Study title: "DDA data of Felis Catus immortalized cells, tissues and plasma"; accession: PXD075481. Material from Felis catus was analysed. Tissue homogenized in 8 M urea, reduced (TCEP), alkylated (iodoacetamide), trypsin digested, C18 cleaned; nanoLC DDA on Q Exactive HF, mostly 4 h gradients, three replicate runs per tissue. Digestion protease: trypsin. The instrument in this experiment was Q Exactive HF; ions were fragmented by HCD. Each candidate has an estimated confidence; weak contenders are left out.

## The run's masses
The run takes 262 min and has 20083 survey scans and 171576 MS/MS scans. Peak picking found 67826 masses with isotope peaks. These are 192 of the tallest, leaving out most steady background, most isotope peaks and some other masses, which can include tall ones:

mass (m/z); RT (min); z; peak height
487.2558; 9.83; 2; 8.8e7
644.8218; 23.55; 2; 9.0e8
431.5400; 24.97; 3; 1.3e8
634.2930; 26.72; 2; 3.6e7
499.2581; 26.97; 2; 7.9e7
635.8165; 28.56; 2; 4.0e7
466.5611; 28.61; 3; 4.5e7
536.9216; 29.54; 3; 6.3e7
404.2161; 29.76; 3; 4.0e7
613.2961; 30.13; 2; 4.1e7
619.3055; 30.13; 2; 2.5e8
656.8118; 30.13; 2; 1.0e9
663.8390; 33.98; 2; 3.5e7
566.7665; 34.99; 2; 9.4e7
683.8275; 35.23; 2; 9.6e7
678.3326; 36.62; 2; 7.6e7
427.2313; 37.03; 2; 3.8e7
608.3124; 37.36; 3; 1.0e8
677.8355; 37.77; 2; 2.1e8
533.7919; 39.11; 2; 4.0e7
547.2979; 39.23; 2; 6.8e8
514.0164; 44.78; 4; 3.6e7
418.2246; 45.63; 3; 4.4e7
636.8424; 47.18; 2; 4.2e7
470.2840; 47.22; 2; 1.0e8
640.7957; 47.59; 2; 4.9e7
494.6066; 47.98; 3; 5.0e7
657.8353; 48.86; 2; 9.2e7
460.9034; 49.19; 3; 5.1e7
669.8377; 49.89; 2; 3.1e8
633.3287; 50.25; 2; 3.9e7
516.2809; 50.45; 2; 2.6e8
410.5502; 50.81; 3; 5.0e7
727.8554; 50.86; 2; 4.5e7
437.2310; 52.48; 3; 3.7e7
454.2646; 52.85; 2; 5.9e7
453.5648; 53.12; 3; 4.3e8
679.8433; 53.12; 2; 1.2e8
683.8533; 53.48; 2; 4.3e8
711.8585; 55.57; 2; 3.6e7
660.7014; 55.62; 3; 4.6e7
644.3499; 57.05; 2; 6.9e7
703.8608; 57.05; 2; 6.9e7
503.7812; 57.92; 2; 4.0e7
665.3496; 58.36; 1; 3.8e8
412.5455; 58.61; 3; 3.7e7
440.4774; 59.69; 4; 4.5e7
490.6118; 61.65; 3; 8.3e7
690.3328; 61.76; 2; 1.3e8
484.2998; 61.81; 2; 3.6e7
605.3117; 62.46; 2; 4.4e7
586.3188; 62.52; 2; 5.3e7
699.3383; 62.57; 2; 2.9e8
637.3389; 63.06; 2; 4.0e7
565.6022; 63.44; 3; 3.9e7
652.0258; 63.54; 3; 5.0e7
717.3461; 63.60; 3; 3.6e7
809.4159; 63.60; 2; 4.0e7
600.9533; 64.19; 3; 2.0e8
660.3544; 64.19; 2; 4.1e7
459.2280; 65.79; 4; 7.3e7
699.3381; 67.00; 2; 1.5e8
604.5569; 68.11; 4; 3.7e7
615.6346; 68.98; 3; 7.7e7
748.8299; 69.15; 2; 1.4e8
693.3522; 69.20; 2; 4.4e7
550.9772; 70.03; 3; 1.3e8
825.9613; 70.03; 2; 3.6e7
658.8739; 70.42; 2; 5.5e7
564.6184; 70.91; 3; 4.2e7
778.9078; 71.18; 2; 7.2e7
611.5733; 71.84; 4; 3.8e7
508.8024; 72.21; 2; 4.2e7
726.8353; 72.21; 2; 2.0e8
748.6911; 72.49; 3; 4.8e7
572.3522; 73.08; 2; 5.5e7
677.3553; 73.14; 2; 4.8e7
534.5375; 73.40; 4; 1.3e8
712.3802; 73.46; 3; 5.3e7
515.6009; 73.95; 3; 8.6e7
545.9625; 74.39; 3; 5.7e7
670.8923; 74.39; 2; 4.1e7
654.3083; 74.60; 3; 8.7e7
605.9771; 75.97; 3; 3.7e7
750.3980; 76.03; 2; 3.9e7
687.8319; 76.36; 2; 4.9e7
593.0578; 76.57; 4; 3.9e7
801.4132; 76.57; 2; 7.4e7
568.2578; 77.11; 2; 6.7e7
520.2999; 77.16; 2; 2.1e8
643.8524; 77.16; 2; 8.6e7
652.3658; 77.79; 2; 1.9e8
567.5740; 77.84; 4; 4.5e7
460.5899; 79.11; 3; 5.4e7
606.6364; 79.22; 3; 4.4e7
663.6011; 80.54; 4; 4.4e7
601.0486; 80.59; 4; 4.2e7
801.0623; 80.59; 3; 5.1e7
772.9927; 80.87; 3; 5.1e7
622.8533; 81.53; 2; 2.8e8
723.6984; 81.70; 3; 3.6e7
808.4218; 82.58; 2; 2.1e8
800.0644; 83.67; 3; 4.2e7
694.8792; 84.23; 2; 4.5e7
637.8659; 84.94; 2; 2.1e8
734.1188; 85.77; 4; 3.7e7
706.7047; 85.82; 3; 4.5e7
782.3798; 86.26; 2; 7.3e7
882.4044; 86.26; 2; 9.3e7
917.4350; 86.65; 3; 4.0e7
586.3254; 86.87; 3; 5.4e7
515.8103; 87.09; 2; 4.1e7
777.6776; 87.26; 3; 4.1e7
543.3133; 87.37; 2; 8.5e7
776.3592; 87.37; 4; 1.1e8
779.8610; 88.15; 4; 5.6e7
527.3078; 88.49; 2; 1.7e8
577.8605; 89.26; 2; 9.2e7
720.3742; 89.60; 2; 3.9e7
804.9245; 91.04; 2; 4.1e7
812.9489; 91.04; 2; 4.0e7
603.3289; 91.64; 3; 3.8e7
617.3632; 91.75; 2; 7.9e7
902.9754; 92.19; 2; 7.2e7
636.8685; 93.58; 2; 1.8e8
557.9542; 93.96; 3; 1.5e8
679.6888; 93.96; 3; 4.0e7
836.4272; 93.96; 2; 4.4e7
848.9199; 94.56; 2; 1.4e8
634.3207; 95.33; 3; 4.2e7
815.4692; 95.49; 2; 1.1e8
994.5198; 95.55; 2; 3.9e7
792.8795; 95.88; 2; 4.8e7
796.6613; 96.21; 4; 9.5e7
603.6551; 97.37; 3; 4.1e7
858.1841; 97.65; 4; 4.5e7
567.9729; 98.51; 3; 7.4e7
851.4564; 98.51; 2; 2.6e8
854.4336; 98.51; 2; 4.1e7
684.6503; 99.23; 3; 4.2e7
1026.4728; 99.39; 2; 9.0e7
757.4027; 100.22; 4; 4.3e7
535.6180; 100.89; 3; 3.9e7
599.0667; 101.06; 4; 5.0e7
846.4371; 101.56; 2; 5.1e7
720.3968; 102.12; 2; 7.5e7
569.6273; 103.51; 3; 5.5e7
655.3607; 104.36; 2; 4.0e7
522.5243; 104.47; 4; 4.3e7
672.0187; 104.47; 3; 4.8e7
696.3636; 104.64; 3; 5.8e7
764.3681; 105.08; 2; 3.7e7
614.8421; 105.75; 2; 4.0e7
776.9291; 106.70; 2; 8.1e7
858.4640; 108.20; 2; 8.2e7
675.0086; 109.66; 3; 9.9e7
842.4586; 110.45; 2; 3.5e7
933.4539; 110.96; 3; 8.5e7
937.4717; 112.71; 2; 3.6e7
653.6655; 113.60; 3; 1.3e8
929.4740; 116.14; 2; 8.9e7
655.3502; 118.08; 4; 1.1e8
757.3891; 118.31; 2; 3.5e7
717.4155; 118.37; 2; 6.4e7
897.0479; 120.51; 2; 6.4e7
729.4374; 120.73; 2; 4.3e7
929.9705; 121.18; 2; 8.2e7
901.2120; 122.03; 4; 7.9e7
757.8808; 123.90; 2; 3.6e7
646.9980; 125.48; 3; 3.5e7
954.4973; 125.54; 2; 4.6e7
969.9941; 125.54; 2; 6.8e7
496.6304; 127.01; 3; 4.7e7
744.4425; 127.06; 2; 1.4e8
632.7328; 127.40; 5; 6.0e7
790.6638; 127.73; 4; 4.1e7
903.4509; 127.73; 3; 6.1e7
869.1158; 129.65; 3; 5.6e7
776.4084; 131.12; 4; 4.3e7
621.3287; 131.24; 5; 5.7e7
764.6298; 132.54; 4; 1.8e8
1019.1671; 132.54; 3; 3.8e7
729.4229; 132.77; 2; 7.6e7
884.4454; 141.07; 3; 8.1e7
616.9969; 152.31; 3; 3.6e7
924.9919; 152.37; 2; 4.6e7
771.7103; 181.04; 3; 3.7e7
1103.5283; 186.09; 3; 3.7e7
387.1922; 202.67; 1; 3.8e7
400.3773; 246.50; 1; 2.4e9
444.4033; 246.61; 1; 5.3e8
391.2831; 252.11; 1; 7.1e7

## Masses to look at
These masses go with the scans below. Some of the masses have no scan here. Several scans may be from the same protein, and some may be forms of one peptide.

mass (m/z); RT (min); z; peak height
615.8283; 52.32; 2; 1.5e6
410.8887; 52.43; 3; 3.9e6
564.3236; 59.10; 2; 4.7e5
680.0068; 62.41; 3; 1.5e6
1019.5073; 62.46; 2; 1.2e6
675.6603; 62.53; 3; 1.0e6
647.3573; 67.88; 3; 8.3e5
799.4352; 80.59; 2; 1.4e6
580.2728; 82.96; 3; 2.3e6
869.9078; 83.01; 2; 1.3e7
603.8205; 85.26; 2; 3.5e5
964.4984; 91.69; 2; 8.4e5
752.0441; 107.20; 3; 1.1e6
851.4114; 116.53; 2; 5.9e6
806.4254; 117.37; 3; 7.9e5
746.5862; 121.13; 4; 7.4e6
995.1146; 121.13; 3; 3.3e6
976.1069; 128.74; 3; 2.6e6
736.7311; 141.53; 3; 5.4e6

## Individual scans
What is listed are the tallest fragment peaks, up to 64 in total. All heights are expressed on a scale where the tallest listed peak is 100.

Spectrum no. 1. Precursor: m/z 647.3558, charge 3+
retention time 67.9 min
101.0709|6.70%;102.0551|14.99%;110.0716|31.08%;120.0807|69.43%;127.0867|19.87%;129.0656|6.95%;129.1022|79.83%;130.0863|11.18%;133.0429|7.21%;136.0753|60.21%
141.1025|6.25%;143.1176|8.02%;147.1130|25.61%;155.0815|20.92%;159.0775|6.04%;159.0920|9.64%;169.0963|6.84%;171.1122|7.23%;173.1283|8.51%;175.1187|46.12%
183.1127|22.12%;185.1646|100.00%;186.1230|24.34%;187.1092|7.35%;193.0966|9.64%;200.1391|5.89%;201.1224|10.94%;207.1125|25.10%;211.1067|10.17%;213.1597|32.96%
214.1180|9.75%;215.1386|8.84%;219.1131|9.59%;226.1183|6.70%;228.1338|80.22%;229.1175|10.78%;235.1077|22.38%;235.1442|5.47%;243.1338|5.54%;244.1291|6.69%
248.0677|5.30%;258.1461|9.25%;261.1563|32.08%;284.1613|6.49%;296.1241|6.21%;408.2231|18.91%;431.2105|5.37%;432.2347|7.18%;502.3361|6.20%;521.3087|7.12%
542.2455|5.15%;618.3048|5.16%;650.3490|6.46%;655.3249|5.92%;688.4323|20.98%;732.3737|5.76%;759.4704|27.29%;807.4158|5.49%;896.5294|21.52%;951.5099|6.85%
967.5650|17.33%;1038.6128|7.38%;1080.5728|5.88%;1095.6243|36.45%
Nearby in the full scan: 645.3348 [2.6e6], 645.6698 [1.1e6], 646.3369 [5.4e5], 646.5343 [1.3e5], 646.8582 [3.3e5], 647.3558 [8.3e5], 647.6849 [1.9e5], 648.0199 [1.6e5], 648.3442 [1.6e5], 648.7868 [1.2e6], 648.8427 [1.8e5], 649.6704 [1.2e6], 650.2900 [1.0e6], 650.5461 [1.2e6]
Ions assigned: 110.0716: H immonium, 133.0429: C(cam) immonium, 175.1187: y1, 186.1230: y3-H2O²⁺, 200.1391: a2, 211.1067: b2-NH3, 228.1338: b2, 258.1461: internal VAS, 502.3361: y4, 688.4323: y6, 759.4704: y7, 807.4158: y16²⁺, 896.5294: y8, 967.5650: y9, 1038.6128: y10, 1095.6243: y11
Best match: INVASC(cam)SLGAAHASVILTR
Probability: 0.99
Source protein: Acyl-CoA dehydrogenase family member 8 (ACAD8, A0ABI7XAX1)
Looks chimeric with: VLETTVEIFNK, 2+, precursor 646.85. Ions: 147.1130: y1, 213.1597: b2, 261.1563: y2, 408.2231: y3, 521.3087: y4, 650.3490: y5, 951.5099: y8

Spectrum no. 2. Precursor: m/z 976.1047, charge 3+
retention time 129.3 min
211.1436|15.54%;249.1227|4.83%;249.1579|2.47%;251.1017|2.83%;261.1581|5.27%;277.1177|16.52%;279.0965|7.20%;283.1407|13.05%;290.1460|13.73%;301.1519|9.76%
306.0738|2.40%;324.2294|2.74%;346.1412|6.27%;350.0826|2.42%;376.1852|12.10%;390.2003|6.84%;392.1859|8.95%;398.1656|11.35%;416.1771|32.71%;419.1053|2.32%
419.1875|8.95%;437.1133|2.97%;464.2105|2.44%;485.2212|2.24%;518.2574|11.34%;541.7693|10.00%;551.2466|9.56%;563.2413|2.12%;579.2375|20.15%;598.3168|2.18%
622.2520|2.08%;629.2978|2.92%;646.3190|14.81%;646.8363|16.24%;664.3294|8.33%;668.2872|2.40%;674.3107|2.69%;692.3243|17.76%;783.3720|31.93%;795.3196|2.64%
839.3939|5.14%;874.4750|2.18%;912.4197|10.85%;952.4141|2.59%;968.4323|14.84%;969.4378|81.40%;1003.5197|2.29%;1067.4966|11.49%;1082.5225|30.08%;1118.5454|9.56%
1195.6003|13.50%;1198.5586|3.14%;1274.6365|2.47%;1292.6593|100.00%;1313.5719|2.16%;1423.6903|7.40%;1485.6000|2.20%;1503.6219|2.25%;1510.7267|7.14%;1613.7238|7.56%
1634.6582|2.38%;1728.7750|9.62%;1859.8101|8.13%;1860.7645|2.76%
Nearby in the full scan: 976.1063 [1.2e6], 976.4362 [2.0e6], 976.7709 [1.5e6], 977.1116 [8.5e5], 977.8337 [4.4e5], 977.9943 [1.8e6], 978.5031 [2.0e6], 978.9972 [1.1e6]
Ions assigned: 211.1436: internal PL, 249.1227: internal FE-CO, 251.1017: internal DY-CO, 261.1581: internal IF, 277.1177: internal FE, 279.0965: internal DY, 283.1407: b3-H2O, 290.1460: y2, 301.1519: b3, 306.0738: internal DCS, 324.2294: internal PLI, 346.1412: internal VMD, 350.0826: internal MDC, 376.1852: internal FEV, 390.2003: internal IFE, 392.1859: y6²⁺, 398.1656: b4-H2O, 416.1771: b4, 419.1875: y3, 437.1133: internal MDCS, 464.2105: internal GKDY, 485.2212: y8²⁺, 518.2574: y4, 541.7693: y9²⁺, 551.2466: a5, 579.2375: b5, 598.3168: y10²⁺, 629.2978: y5-NH3, 646.3190: y5, 646.8363: y11²⁺, 664.3294: a6, 674.3107: b6-H2O, 692.3243: b6, 783.3720: y6, 839.3939: b7, 912.4197: y7, 952.4141: y8-NH3, 968.4323: b8, 969.4378: y8, 1067.4966: b9, 1082.5225: y9, 1195.6003: y10, 1198.5586: b10, 1274.6365: y11-H2O, 1292.6593: y11, 1313.5719: b11, 1423.6903: y12, 1485.6000: b13-H2O, 1503.6219: b13, 1510.7267: y13, 1613.7238: y14, 1634.6582: b14, 1728.7750: y15, 1859.8101: y16
Best match: DGKDYIFEVMDCSMPLIGEHQVEDR
Probability: 0.99
Source protein: Synapsin II (SYN2, A0ABI7WQI1)

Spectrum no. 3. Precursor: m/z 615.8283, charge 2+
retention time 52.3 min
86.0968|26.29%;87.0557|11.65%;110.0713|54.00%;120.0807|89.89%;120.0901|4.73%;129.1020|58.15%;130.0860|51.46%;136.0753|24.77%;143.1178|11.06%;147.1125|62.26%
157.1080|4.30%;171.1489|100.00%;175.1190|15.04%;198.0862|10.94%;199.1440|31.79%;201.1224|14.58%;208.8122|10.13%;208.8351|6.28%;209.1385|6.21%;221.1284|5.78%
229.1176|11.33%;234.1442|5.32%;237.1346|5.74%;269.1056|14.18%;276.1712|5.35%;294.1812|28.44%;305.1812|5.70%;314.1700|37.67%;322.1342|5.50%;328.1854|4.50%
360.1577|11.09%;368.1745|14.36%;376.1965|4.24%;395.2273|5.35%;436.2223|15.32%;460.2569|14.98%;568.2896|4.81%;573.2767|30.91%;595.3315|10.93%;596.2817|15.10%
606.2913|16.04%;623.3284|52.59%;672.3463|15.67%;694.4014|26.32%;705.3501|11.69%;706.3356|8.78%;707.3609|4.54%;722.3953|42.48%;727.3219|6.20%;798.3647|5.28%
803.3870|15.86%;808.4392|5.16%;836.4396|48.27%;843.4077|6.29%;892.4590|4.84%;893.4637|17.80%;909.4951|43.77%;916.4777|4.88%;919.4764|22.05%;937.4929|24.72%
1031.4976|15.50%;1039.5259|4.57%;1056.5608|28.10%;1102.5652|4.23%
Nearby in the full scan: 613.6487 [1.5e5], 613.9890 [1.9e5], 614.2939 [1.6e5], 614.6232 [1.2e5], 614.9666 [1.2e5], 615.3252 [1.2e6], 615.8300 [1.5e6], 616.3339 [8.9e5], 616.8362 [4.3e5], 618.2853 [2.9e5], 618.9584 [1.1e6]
Ions assigned: 87.0557: N immonium, 120.0807: F immonium, 129.1020: y1-H2O, 130.0860: y1-NH3, 136.0753: Y immonium, 147.1125: y1, 276.1712: y2-H2O, 294.1812: y2, 395.2273: y3, 595.3315: a5, 623.3284: b5, 694.4014: a6, 722.3953: b6, 808.4392: a7, 836.4396: b7, 909.4951: a8, 919.4764: b8-H2O, 937.4929: b8, 1056.5608: y9-H2O
Best match: RVGFYVNTFK
Probability: 0.99
Source protein: Amphiphysin (AMPH, A0ABI7X3D8)

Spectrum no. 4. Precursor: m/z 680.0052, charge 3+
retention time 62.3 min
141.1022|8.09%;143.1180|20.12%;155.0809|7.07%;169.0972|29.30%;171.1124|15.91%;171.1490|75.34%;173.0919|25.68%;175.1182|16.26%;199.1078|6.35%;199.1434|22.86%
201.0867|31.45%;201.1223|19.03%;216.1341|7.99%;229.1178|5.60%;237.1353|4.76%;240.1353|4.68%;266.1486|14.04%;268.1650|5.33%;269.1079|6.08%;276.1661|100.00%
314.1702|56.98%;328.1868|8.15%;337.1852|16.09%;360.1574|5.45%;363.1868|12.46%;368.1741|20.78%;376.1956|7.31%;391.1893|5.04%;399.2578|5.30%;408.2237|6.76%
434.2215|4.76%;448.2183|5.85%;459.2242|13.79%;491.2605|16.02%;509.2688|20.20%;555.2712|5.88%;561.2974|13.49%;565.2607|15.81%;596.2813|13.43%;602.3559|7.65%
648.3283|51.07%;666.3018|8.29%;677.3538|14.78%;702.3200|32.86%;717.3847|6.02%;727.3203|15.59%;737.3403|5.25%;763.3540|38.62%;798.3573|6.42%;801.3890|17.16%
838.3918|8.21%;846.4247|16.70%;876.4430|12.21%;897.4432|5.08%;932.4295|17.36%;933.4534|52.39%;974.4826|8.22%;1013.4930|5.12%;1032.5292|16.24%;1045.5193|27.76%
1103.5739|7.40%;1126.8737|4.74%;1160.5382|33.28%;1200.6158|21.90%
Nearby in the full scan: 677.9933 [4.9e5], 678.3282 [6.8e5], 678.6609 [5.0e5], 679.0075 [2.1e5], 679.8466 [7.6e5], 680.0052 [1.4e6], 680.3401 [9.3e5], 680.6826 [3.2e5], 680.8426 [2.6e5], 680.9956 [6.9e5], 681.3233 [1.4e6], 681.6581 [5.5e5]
Ions assigned: 173.0919: a2, 175.1182: y1, 201.0867: b2, 240.1353: internal PAA, 266.1486: internal PPA, 268.1650: internal PAV, 276.1661: y2, 337.1852: internal PPAA, 391.1893: y3, 408.2237: internal PPAAA, 509.2688: internal PPAAAT, 561.2974: y5, 648.3283: y6, 666.3018: b7, 737.3403: b8, 763.3540: y7, 838.3918: b9, 846.4247: y18-NH3²⁺, 876.4430: y8, 933.4534: y9, 1032.5292: y10, 1103.5739: y11, 1200.6158: y12
Best match: AEEPPAAATPAVGLDSGLDTR
Probability: 0.99
Source protein: Amphiphysin (AMPH, A0ABI7X3D8)

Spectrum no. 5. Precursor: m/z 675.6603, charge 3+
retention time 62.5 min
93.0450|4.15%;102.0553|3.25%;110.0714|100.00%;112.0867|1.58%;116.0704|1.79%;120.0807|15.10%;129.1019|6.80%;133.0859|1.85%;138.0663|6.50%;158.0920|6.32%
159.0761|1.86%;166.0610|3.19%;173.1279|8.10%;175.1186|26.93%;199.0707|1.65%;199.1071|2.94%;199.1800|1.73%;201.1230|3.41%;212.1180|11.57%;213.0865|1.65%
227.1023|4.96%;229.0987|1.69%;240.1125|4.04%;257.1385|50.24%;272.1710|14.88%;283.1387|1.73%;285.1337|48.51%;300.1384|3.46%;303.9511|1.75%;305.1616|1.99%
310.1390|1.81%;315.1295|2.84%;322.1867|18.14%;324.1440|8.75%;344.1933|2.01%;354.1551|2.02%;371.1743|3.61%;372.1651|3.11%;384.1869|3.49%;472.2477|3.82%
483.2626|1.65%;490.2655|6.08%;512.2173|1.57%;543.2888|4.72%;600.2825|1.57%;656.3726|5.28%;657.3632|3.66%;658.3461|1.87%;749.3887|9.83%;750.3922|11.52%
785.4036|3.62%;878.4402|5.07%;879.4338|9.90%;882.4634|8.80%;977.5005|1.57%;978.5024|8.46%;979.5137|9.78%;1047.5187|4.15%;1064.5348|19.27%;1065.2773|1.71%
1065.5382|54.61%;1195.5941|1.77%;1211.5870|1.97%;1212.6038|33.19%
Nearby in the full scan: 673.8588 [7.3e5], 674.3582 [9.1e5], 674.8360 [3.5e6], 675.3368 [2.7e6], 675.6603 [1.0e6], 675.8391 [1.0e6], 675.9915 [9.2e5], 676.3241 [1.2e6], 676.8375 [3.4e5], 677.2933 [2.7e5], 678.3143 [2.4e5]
Ions assigned: 102.0553: a1, 112.0867: R-NH3 immonium, 158.0920: y1-NH3, 175.1186: y1, 213.0865: b2-H2O, 272.1710: y2, 310.1390: b3-H2O, 384.1869: y3-NH3, 472.2477: y4, 490.2655: y9²⁺, 512.2173: b5-H2O, 543.2888: y5, 656.3726: y6, 785.4036: y7, 882.4634: y8, 979.5137: y9, 1195.5941: y11
Best match: ETPMAAASASEPPELAAEPR
Probability: 0.90
Source protein: Amphiphysin (AMPH, A0ABI7X3D8)
Looks chimeric with: HFSVEGQLEFR, 2+, precursor 674.83. Ions: 285.1337: b2, 322.1867: y2, 372.1651: b3, 749.3887: y6, 878.4402: y7, 977.5005: y8, 1064.5348: y9

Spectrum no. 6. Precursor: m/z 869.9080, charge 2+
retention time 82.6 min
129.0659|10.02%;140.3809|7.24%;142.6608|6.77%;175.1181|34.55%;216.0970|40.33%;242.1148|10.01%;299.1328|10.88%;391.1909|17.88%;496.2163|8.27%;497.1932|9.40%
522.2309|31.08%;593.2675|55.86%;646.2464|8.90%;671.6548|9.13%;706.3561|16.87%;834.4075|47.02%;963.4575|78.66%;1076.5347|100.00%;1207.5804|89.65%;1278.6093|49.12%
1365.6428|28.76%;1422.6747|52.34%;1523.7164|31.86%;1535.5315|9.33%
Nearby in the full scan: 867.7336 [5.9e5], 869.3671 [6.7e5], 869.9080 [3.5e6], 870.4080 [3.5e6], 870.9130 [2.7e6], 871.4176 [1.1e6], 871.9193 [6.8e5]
Ions assigned: 175.1181: y1, 216.0970: b2, 299.1328: b3-H2O, 391.1909: y3, 522.2309: y4, 593.2675: y5, 646.2464: b7-NH3, 706.3561: y6, 834.4075: y7, 963.4575: y8, 1076.5347: y9, 1207.5804: y10, 1278.6093: y11, 1365.6428: y12, 1422.6747: y13, 1523.7164: y14
Best match: TNTGSAMLEQIAMSER
Probability: 0.99
Source protein: Synapsin II (SYN2, A0ABI7WQI1)

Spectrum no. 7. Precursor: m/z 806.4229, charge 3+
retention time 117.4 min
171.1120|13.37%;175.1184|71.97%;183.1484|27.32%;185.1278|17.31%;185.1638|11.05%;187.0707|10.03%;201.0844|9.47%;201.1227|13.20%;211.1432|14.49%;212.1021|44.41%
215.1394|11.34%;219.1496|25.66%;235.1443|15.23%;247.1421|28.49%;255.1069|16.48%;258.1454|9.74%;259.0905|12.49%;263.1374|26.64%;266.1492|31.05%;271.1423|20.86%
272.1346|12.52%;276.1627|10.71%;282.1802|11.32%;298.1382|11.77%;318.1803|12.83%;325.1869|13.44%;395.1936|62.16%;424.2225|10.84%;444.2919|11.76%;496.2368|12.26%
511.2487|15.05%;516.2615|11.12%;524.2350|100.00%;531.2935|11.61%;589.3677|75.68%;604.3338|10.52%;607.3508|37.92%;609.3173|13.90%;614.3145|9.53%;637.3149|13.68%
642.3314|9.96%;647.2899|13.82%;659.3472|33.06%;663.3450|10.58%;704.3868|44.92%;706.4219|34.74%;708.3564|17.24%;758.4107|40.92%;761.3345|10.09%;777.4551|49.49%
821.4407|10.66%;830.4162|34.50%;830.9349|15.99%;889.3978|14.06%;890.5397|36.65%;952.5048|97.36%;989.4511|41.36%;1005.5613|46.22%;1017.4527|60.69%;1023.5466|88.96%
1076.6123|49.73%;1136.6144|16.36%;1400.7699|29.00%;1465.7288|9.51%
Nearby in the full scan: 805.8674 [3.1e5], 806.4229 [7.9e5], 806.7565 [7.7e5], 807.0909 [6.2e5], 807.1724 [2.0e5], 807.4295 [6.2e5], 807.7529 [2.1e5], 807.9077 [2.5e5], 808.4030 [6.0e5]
Ions assigned: 175.1184: y1, 255.1069: b2-NH3, 272.1346: b2, 325.1869: internal PNL, 444.2919: y4, 511.2487: internal PNLAD, 516.2615: b4, 607.3508: y5, 647.2899: b5, 706.4219: y6, 761.3345: b7, 777.4551: y7, 889.3978: b8, 890.5397: y8, 989.4511: a9, 1005.5613: y9, 1017.4527: b9, 1076.6123: y10, 1400.7699: y13
Best match: DRPFMGGQQPNLADLAVYGVLR
Probability: 0.99
Source protein: Prostaglandin E synthase 2 (PTGES2, A0ABI7YMA4)

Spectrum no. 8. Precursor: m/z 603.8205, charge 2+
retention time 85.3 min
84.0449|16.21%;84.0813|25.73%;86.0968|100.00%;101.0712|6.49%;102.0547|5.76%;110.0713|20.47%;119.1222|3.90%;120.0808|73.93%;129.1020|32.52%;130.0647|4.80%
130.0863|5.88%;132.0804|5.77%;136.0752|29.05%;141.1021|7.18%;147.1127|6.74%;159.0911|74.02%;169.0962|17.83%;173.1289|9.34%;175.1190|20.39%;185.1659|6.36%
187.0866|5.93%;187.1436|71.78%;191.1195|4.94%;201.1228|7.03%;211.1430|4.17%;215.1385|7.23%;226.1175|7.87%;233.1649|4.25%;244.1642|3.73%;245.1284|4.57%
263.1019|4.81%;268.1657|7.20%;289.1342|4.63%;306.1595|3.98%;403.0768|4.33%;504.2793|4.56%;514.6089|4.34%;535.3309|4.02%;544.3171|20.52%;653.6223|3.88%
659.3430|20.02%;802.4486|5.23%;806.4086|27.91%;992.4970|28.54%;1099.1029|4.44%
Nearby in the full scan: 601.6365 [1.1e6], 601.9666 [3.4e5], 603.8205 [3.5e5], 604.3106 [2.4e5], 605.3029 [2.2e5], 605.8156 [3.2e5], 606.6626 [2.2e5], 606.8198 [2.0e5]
Ions assigned: 84.0449: Q-NH3 immonium, 86.0968: L/I immonium, 101.0712: Q immonium, 120.0808: F immonium, 159.0911: W immonium, 175.1190: y1, 187.1436: a2, 215.1385: b2, 263.1019: internal FD, 544.3171: y4, 659.3430: y5, 806.4086: y6, 992.4970: y7
Best match: TLWFDLQQR
Probability: 0.99
Source protein: N-terminal EF-hand calcium binding protein 2 (NECAB2, A0ABI7WLF3)

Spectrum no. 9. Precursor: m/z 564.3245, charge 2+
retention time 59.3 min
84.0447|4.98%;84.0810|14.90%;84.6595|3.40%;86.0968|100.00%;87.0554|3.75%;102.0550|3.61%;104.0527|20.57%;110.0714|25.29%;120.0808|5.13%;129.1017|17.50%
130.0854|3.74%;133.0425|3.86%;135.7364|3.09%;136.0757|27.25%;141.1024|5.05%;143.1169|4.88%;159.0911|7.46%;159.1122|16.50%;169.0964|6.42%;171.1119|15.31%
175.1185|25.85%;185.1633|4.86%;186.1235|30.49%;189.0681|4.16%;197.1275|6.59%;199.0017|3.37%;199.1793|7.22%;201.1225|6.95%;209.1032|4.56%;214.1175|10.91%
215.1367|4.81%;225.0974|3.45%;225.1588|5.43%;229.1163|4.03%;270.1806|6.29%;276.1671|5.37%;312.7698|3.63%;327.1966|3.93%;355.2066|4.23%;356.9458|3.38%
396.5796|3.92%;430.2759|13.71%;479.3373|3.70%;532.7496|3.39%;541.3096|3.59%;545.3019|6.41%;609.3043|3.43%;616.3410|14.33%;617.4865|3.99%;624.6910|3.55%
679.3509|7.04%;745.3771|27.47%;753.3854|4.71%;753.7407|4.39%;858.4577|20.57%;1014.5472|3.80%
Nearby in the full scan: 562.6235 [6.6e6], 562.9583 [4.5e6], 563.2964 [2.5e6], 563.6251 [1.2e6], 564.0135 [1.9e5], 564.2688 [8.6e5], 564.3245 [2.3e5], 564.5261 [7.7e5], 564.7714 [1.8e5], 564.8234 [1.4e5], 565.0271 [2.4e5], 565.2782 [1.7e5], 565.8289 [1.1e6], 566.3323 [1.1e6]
Ions assigned: 84.0447: E-H2O immonium, 86.0968: L/I immonium, 102.0550: E immonium, 143.1169: a2, 171.1119: b2, 175.1185: y1, 270.1806: b3, 430.2759: y4, 545.3019: y5, 616.3410: y6, 745.3771: y7, 858.4577: y8, 1014.5472: y10
Best match: LGVLEADAAIR
Probability: 0.99
Source protein: Basophilic leukemia-expressed protein (C11orf68, A0ABI7ZR44)

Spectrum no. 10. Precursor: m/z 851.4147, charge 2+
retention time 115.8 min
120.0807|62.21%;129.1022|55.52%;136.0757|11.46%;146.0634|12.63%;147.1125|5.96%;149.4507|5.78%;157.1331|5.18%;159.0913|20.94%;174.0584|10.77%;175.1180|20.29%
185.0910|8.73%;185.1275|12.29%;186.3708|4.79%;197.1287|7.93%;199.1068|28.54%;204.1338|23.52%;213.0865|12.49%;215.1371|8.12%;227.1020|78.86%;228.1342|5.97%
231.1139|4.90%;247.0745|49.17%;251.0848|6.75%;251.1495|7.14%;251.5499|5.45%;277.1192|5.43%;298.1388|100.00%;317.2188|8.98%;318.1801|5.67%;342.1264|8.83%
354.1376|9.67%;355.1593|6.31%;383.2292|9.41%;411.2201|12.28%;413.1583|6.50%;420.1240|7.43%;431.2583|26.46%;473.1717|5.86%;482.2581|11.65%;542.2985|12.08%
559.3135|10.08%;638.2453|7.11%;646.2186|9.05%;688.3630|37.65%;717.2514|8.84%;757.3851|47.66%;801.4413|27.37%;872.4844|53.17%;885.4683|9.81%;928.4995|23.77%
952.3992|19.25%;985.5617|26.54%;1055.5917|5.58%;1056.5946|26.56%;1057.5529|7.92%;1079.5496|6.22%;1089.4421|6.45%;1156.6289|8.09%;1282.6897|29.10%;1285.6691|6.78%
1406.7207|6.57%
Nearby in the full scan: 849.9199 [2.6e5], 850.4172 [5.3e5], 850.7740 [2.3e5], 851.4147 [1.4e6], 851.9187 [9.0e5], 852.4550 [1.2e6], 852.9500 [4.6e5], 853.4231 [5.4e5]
Ions assigned: none made
Best match: no confident match

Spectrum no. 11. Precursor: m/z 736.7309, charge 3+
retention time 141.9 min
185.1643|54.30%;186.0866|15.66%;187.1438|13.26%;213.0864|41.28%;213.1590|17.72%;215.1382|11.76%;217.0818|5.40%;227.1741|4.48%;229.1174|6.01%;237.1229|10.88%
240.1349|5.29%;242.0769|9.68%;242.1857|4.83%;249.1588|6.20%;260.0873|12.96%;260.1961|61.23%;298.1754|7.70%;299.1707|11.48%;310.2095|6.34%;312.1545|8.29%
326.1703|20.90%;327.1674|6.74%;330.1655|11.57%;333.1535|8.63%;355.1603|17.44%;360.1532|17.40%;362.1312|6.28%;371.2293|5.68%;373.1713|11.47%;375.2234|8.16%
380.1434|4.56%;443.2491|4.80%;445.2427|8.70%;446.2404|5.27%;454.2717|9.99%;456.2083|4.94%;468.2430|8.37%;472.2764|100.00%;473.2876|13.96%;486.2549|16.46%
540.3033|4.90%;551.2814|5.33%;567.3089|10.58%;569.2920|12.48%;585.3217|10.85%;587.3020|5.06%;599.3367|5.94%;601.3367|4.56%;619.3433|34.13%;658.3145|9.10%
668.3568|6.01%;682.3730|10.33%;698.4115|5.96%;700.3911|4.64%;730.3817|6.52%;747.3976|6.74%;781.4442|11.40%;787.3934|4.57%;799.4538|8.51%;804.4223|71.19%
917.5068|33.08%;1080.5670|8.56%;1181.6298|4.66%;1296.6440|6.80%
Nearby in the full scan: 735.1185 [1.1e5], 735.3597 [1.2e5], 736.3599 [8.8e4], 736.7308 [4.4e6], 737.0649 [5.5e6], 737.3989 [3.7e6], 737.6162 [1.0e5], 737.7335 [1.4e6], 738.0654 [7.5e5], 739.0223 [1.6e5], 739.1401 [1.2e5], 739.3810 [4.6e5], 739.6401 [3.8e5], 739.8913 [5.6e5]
Ions assigned: 185.1643: a2, 186.0866: internal GQ, 187.1438: internal LT-CO, 213.0864: internal PD, 213.1590: b2, 215.1382: internal LT, 217.0818: internal DT, 227.1741: internal LL, 229.1174: internal LD, 242.0769: internal DGS-H2O, 242.1857: y2-H2O, 260.0873: internal DGS, 260.1961: y2, 299.1707: internal LGQ, 312.1545: internal TLD-H2O, 326.1703: internal PDI, 330.1655: internal TLD, 333.1535: internal GQF, 360.1532: internal FPD, 362.1312: internal DTY-H2O, 371.2293: internal GSLL, 373.1713: internal DGSL, 375.2234: y3, 380.1434: internal DTY, 443.2491: internal LTLD, 446.2404: internal LGQF, 472.2764: y4, 567.3089: b6-H2O, 585.3217: b6, 601.3367: y5-H2O, 619.3433: y5, 698.4115: b7, 730.3817: y6-NH3, 747.3976: y6, 781.4442: b8-H2O, 787.3934: y7-NH3, 799.4538: b8, 804.4223: y7, 917.5068: y8, 1080.5670: y9, 1296.6440: y11
Best match: LVDGSLLTLDTYLGQFPDIK
Probability: 0.99
Source protein: Amphiphysin (AMPH, A0ABI7X3D8)

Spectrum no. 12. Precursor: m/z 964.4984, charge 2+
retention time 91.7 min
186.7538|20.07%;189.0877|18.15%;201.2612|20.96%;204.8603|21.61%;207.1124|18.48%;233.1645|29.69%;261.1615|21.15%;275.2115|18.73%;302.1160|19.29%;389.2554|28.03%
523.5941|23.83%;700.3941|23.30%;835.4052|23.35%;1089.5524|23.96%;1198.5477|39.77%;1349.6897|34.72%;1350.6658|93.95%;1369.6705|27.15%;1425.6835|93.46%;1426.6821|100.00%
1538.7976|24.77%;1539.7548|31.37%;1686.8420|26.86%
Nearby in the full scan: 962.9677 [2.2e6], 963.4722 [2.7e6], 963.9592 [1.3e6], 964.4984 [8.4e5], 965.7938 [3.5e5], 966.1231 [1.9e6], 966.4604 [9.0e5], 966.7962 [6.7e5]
Ions assigned: 233.1645: a2, 261.1615: b2, 389.2554: b3, 1425.6835: y11, 1426.6821: b11, 1539.7548: b12
Best match: IFKNFTC(cam)THNYILEK
Probability: 0.90
Source protein: unspecific monooxygenase (CYP2C41v1, A0A348AW17)

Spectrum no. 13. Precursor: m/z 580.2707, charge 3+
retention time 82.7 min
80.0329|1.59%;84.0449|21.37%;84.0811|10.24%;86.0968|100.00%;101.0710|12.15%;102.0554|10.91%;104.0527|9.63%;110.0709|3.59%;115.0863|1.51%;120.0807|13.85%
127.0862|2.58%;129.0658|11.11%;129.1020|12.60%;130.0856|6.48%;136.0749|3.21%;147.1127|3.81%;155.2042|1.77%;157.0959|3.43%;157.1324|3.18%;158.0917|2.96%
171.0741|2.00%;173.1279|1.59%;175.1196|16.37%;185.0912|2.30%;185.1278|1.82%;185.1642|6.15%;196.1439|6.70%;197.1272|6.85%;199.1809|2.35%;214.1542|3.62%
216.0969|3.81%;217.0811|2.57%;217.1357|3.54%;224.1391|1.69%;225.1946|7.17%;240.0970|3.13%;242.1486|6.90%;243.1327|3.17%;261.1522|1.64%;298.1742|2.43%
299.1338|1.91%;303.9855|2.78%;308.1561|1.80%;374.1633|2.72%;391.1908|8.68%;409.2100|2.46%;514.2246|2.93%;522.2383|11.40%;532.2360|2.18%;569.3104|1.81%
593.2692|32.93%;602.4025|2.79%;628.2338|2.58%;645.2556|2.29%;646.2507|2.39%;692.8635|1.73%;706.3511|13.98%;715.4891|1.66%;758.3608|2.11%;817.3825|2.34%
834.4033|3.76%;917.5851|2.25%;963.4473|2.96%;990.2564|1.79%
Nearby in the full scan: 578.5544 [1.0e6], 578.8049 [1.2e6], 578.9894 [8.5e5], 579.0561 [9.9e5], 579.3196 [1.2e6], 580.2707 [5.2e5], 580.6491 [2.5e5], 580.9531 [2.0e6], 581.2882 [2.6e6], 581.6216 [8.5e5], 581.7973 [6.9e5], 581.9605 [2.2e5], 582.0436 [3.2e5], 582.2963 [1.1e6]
The same neutral mass as scan 6, at another charge and at about the same time. Recurring here: scan 6's b2, y1, y3, y4, y5, y6, y7 and y8.
Ions assigned: 84.0449: E-H2O immonium, 86.0968: L/I immonium, 101.0710: Q immonium, 102.0554: E immonium, 104.0527: M immonium, 157.1324: internal IA-CO, 158.0917: y1-NH3, 175.1196: y1, 185.1278: internal IA, 214.1542: internal QI-CO, 216.0969: b2, 217.0811: internal SE, 242.1486: internal QI, 243.1327: internal LE, 299.1338: b3-H2O, 374.1633: b4, 391.1908: y3, 514.2246: b6-H2O, 522.2383: y4, 532.2360: b6, 593.2692: y5, 645.2556: b7-H2O, 646.2507: b7-NH3, 706.3511: y6, 758.3608: b8-H2O, 817.3825: y7-NH3, 834.4033: y7, 963.4473: y8
Best match: TNTGSAMLEQIAMSER
Probability: 0.99
Source protein: Synapsin II (SYN2, A0ABI7WQI1)

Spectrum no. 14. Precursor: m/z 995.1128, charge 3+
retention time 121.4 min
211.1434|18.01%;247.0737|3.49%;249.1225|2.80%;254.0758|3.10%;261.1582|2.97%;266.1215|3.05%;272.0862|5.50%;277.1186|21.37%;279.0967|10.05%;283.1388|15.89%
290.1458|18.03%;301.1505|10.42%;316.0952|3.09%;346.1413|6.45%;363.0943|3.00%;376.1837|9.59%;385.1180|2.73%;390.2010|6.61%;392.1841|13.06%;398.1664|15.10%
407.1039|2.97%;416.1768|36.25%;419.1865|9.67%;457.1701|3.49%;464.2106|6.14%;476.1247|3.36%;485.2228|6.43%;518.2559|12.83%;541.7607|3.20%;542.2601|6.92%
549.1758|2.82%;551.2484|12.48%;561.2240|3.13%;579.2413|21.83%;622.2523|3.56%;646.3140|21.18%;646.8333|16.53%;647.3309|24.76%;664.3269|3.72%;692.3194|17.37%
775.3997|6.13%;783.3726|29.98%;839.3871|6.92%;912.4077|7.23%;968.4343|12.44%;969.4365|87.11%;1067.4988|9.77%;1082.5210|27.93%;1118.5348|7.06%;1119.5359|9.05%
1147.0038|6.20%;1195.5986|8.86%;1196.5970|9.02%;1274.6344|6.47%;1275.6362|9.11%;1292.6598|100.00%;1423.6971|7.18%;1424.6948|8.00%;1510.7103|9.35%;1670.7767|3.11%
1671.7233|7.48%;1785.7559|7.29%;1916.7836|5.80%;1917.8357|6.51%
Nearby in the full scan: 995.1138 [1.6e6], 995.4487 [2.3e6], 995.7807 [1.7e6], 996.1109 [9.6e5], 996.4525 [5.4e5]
Relative to scan 2, this peptide measures about 57.02 Da heavier. Recurring here: that scan's y8²⁺, y9, y9²⁺, y10, y11, y11²⁺, y12 and y13. Shifted by that mass: that scan's y14 to 1670.7767.
Ions assigned: 211.1434: internal PL, 247.0737: internal MD, 249.1225: internal FE-CO, 261.1582: internal IF, 277.1186: internal FE, 279.0967: internal DY, 283.1388: b3-H2O, 290.1458: y2, 301.1505: b3, 346.1413: internal VMD, 363.0943: internal DC(cam)S, 376.1837: internal FEV, 390.2010: internal IFE, 392.1841: y6²⁺, 398.1664: b4-H2O, 407.1039: internal MDC(cam), 416.1768: b4, 419.1865: y3, 464.2106: internal GKDY, 485.2228: y8²⁺, 518.2559: y4, 541.7607: y9²⁺, 551.2484: a5, 561.2240: b5-H2O, 579.2413: b5, 646.3140: y5, 646.8333: y11²⁺, 647.3309: y11²⁺ 13C, 664.3269: a6, 692.3194: b6, 783.3726: y6, 839.3871: b7, 912.4077: y7, 968.4343: b8, 969.4365: y8, 1067.4988: b9, 1082.5210: y9, 1195.5986: y10, 1196.5970: y10 13C, 1274.6344: y11-H2O, 1275.6362: y11-NH3, 1292.6598: y11, 1423.6971: y12, 1424.6948: y12 13C, 1510.7103: y13, 1670.7767: y14
Best match: DGKDYIFEVMDC(cam)SMPLIGEHQVEDR
Probability: 0.99
Source protein: Synapsin II (SYN2, A0ABI7WQI1)

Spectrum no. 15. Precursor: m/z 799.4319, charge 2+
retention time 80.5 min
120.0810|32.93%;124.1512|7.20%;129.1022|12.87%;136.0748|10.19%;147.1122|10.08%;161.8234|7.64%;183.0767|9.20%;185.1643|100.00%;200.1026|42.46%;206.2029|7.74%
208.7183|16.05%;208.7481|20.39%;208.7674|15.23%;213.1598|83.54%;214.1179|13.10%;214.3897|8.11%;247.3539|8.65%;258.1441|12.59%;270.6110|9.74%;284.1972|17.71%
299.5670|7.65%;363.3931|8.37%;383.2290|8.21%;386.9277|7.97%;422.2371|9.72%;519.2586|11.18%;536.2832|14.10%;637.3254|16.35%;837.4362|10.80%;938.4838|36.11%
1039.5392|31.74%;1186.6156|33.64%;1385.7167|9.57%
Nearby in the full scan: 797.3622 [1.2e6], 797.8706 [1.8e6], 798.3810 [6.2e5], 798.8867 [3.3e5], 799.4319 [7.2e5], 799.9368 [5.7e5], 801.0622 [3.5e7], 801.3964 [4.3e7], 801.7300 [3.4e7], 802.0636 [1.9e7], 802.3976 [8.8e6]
Ions assigned: 120.0810: F immonium, 129.1022: y1-H2O, 147.1122: y1, 185.1643: a2, 200.1026: internal AQ, 213.1598: b2, 258.1441: y2-NH3, 284.1972: b3, 422.2371: y3, 519.2586: y4-NH3, 536.2832: y4, 637.3254: y5, 837.4362: y7, 938.4838: y8, 1039.5392: y9, 1186.6156: y10, 1385.7167: y12
Best match: LVAQFTTSLTNFQK
Probability: 0.99
Source protein: Syntaxin-7 (STX7, A0ABI7XL53)

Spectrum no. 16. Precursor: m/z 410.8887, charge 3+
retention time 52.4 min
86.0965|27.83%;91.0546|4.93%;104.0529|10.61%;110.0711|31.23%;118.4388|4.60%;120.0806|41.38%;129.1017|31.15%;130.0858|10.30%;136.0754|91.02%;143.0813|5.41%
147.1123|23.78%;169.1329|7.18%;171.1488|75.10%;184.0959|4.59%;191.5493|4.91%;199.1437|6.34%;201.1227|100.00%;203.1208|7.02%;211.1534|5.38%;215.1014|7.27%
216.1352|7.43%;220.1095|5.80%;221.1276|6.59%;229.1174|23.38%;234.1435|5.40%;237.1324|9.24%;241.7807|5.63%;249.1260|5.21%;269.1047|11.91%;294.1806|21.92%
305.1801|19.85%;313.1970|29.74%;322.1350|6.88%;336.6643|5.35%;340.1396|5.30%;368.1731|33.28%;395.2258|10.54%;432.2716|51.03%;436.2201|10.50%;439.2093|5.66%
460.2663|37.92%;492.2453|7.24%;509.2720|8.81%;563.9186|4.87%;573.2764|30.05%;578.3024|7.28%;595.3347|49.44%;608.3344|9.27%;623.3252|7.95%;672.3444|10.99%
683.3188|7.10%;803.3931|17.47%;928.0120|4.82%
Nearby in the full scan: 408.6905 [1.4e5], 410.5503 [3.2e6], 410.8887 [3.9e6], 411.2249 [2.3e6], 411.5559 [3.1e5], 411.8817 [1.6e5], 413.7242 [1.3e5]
The same neutral mass as scan 3, at another charge and at about the same time. The peaks in common include that scan's b5, y1, y2 and y3.
Ions assigned: 120.0806: b2-NH3²⁺, 129.1017: y1-H2O, 130.0858: y1-NH3, 136.0754: Y immonium, 147.1123: y1, 294.1806: y2, 313.1970: b3, 395.2258: y3, 432.2716: a4, 460.2663: b4, 492.2453: y4-NH3, 509.2720: y4, 595.3347: a5, 608.3344: y5, 623.3252: b5
Best match: RVGFYVNTFK
Probability: 0.99
Source protein: Amphiphysin (AMPH, A0ABI7X3D8)

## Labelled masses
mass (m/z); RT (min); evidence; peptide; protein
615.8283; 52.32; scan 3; RVGFYVNTFK; AMPH
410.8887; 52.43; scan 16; RVGFYVNTFK; AMPH
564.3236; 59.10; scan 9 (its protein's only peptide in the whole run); LGVLEADAAIR; C11orf68 (rests on one peptide)
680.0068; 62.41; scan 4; AEEPPAAATPAVGLDSGLDTR; AMPH
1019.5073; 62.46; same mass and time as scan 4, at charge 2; AEEPPAAATPAVGLDSGLDTR; AMPH
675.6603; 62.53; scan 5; ETPMAAASASEPPELAAEPR; AMPH
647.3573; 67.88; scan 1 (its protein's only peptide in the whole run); INVASC(cam)SLGAAHASVILTR; ACAD8 (rests on one peptide)
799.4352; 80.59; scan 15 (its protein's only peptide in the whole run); LVAQFTTSLTNFQK; STX7 (rests on one peptide)
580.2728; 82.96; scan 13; TNTGSAMLEQIAMSER; SYN2
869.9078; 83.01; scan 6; TNTGSAMLEQIAMSER; SYN2
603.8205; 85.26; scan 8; TLWFDLQQR; NECAB2
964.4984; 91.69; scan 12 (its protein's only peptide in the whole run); IFKNFTC(cam)THNYILEK; CYP2C41v1 (rests on one peptide)
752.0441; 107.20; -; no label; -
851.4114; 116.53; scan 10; no label; -
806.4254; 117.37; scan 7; DRPFMGGQQPNLADLAVYGVLR; PTGES2
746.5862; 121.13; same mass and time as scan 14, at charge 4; DGKDYIFEVMDC(cam)SMPLIGEHQVEDR; SYN2
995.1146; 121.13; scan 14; DGKDYIFEVMDC(cam)SMPLIGEHQVEDR; SYN2
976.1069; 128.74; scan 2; DGKDYIFEVMDCSMPLIGEHQVEDR; SYN2
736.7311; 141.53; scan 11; LVDGSLLTLDTYLGQFPDIK; AMPH

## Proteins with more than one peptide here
- Scans 2, 6, 13 and 14: 2 peptides of Synapsin II (SYN2, A0ABI7WQI1). These scans cover residues 342-357 and 384-408 of its 551 residues.
- Scans 3, 4, 5, 11 and 16: 4 peptides of Amphiphysin (AMPH, A0ABI7X3D8). These scans cover residues 113-132, 198-207, 1013-1033 and 1142-1161 of its 1258 residues.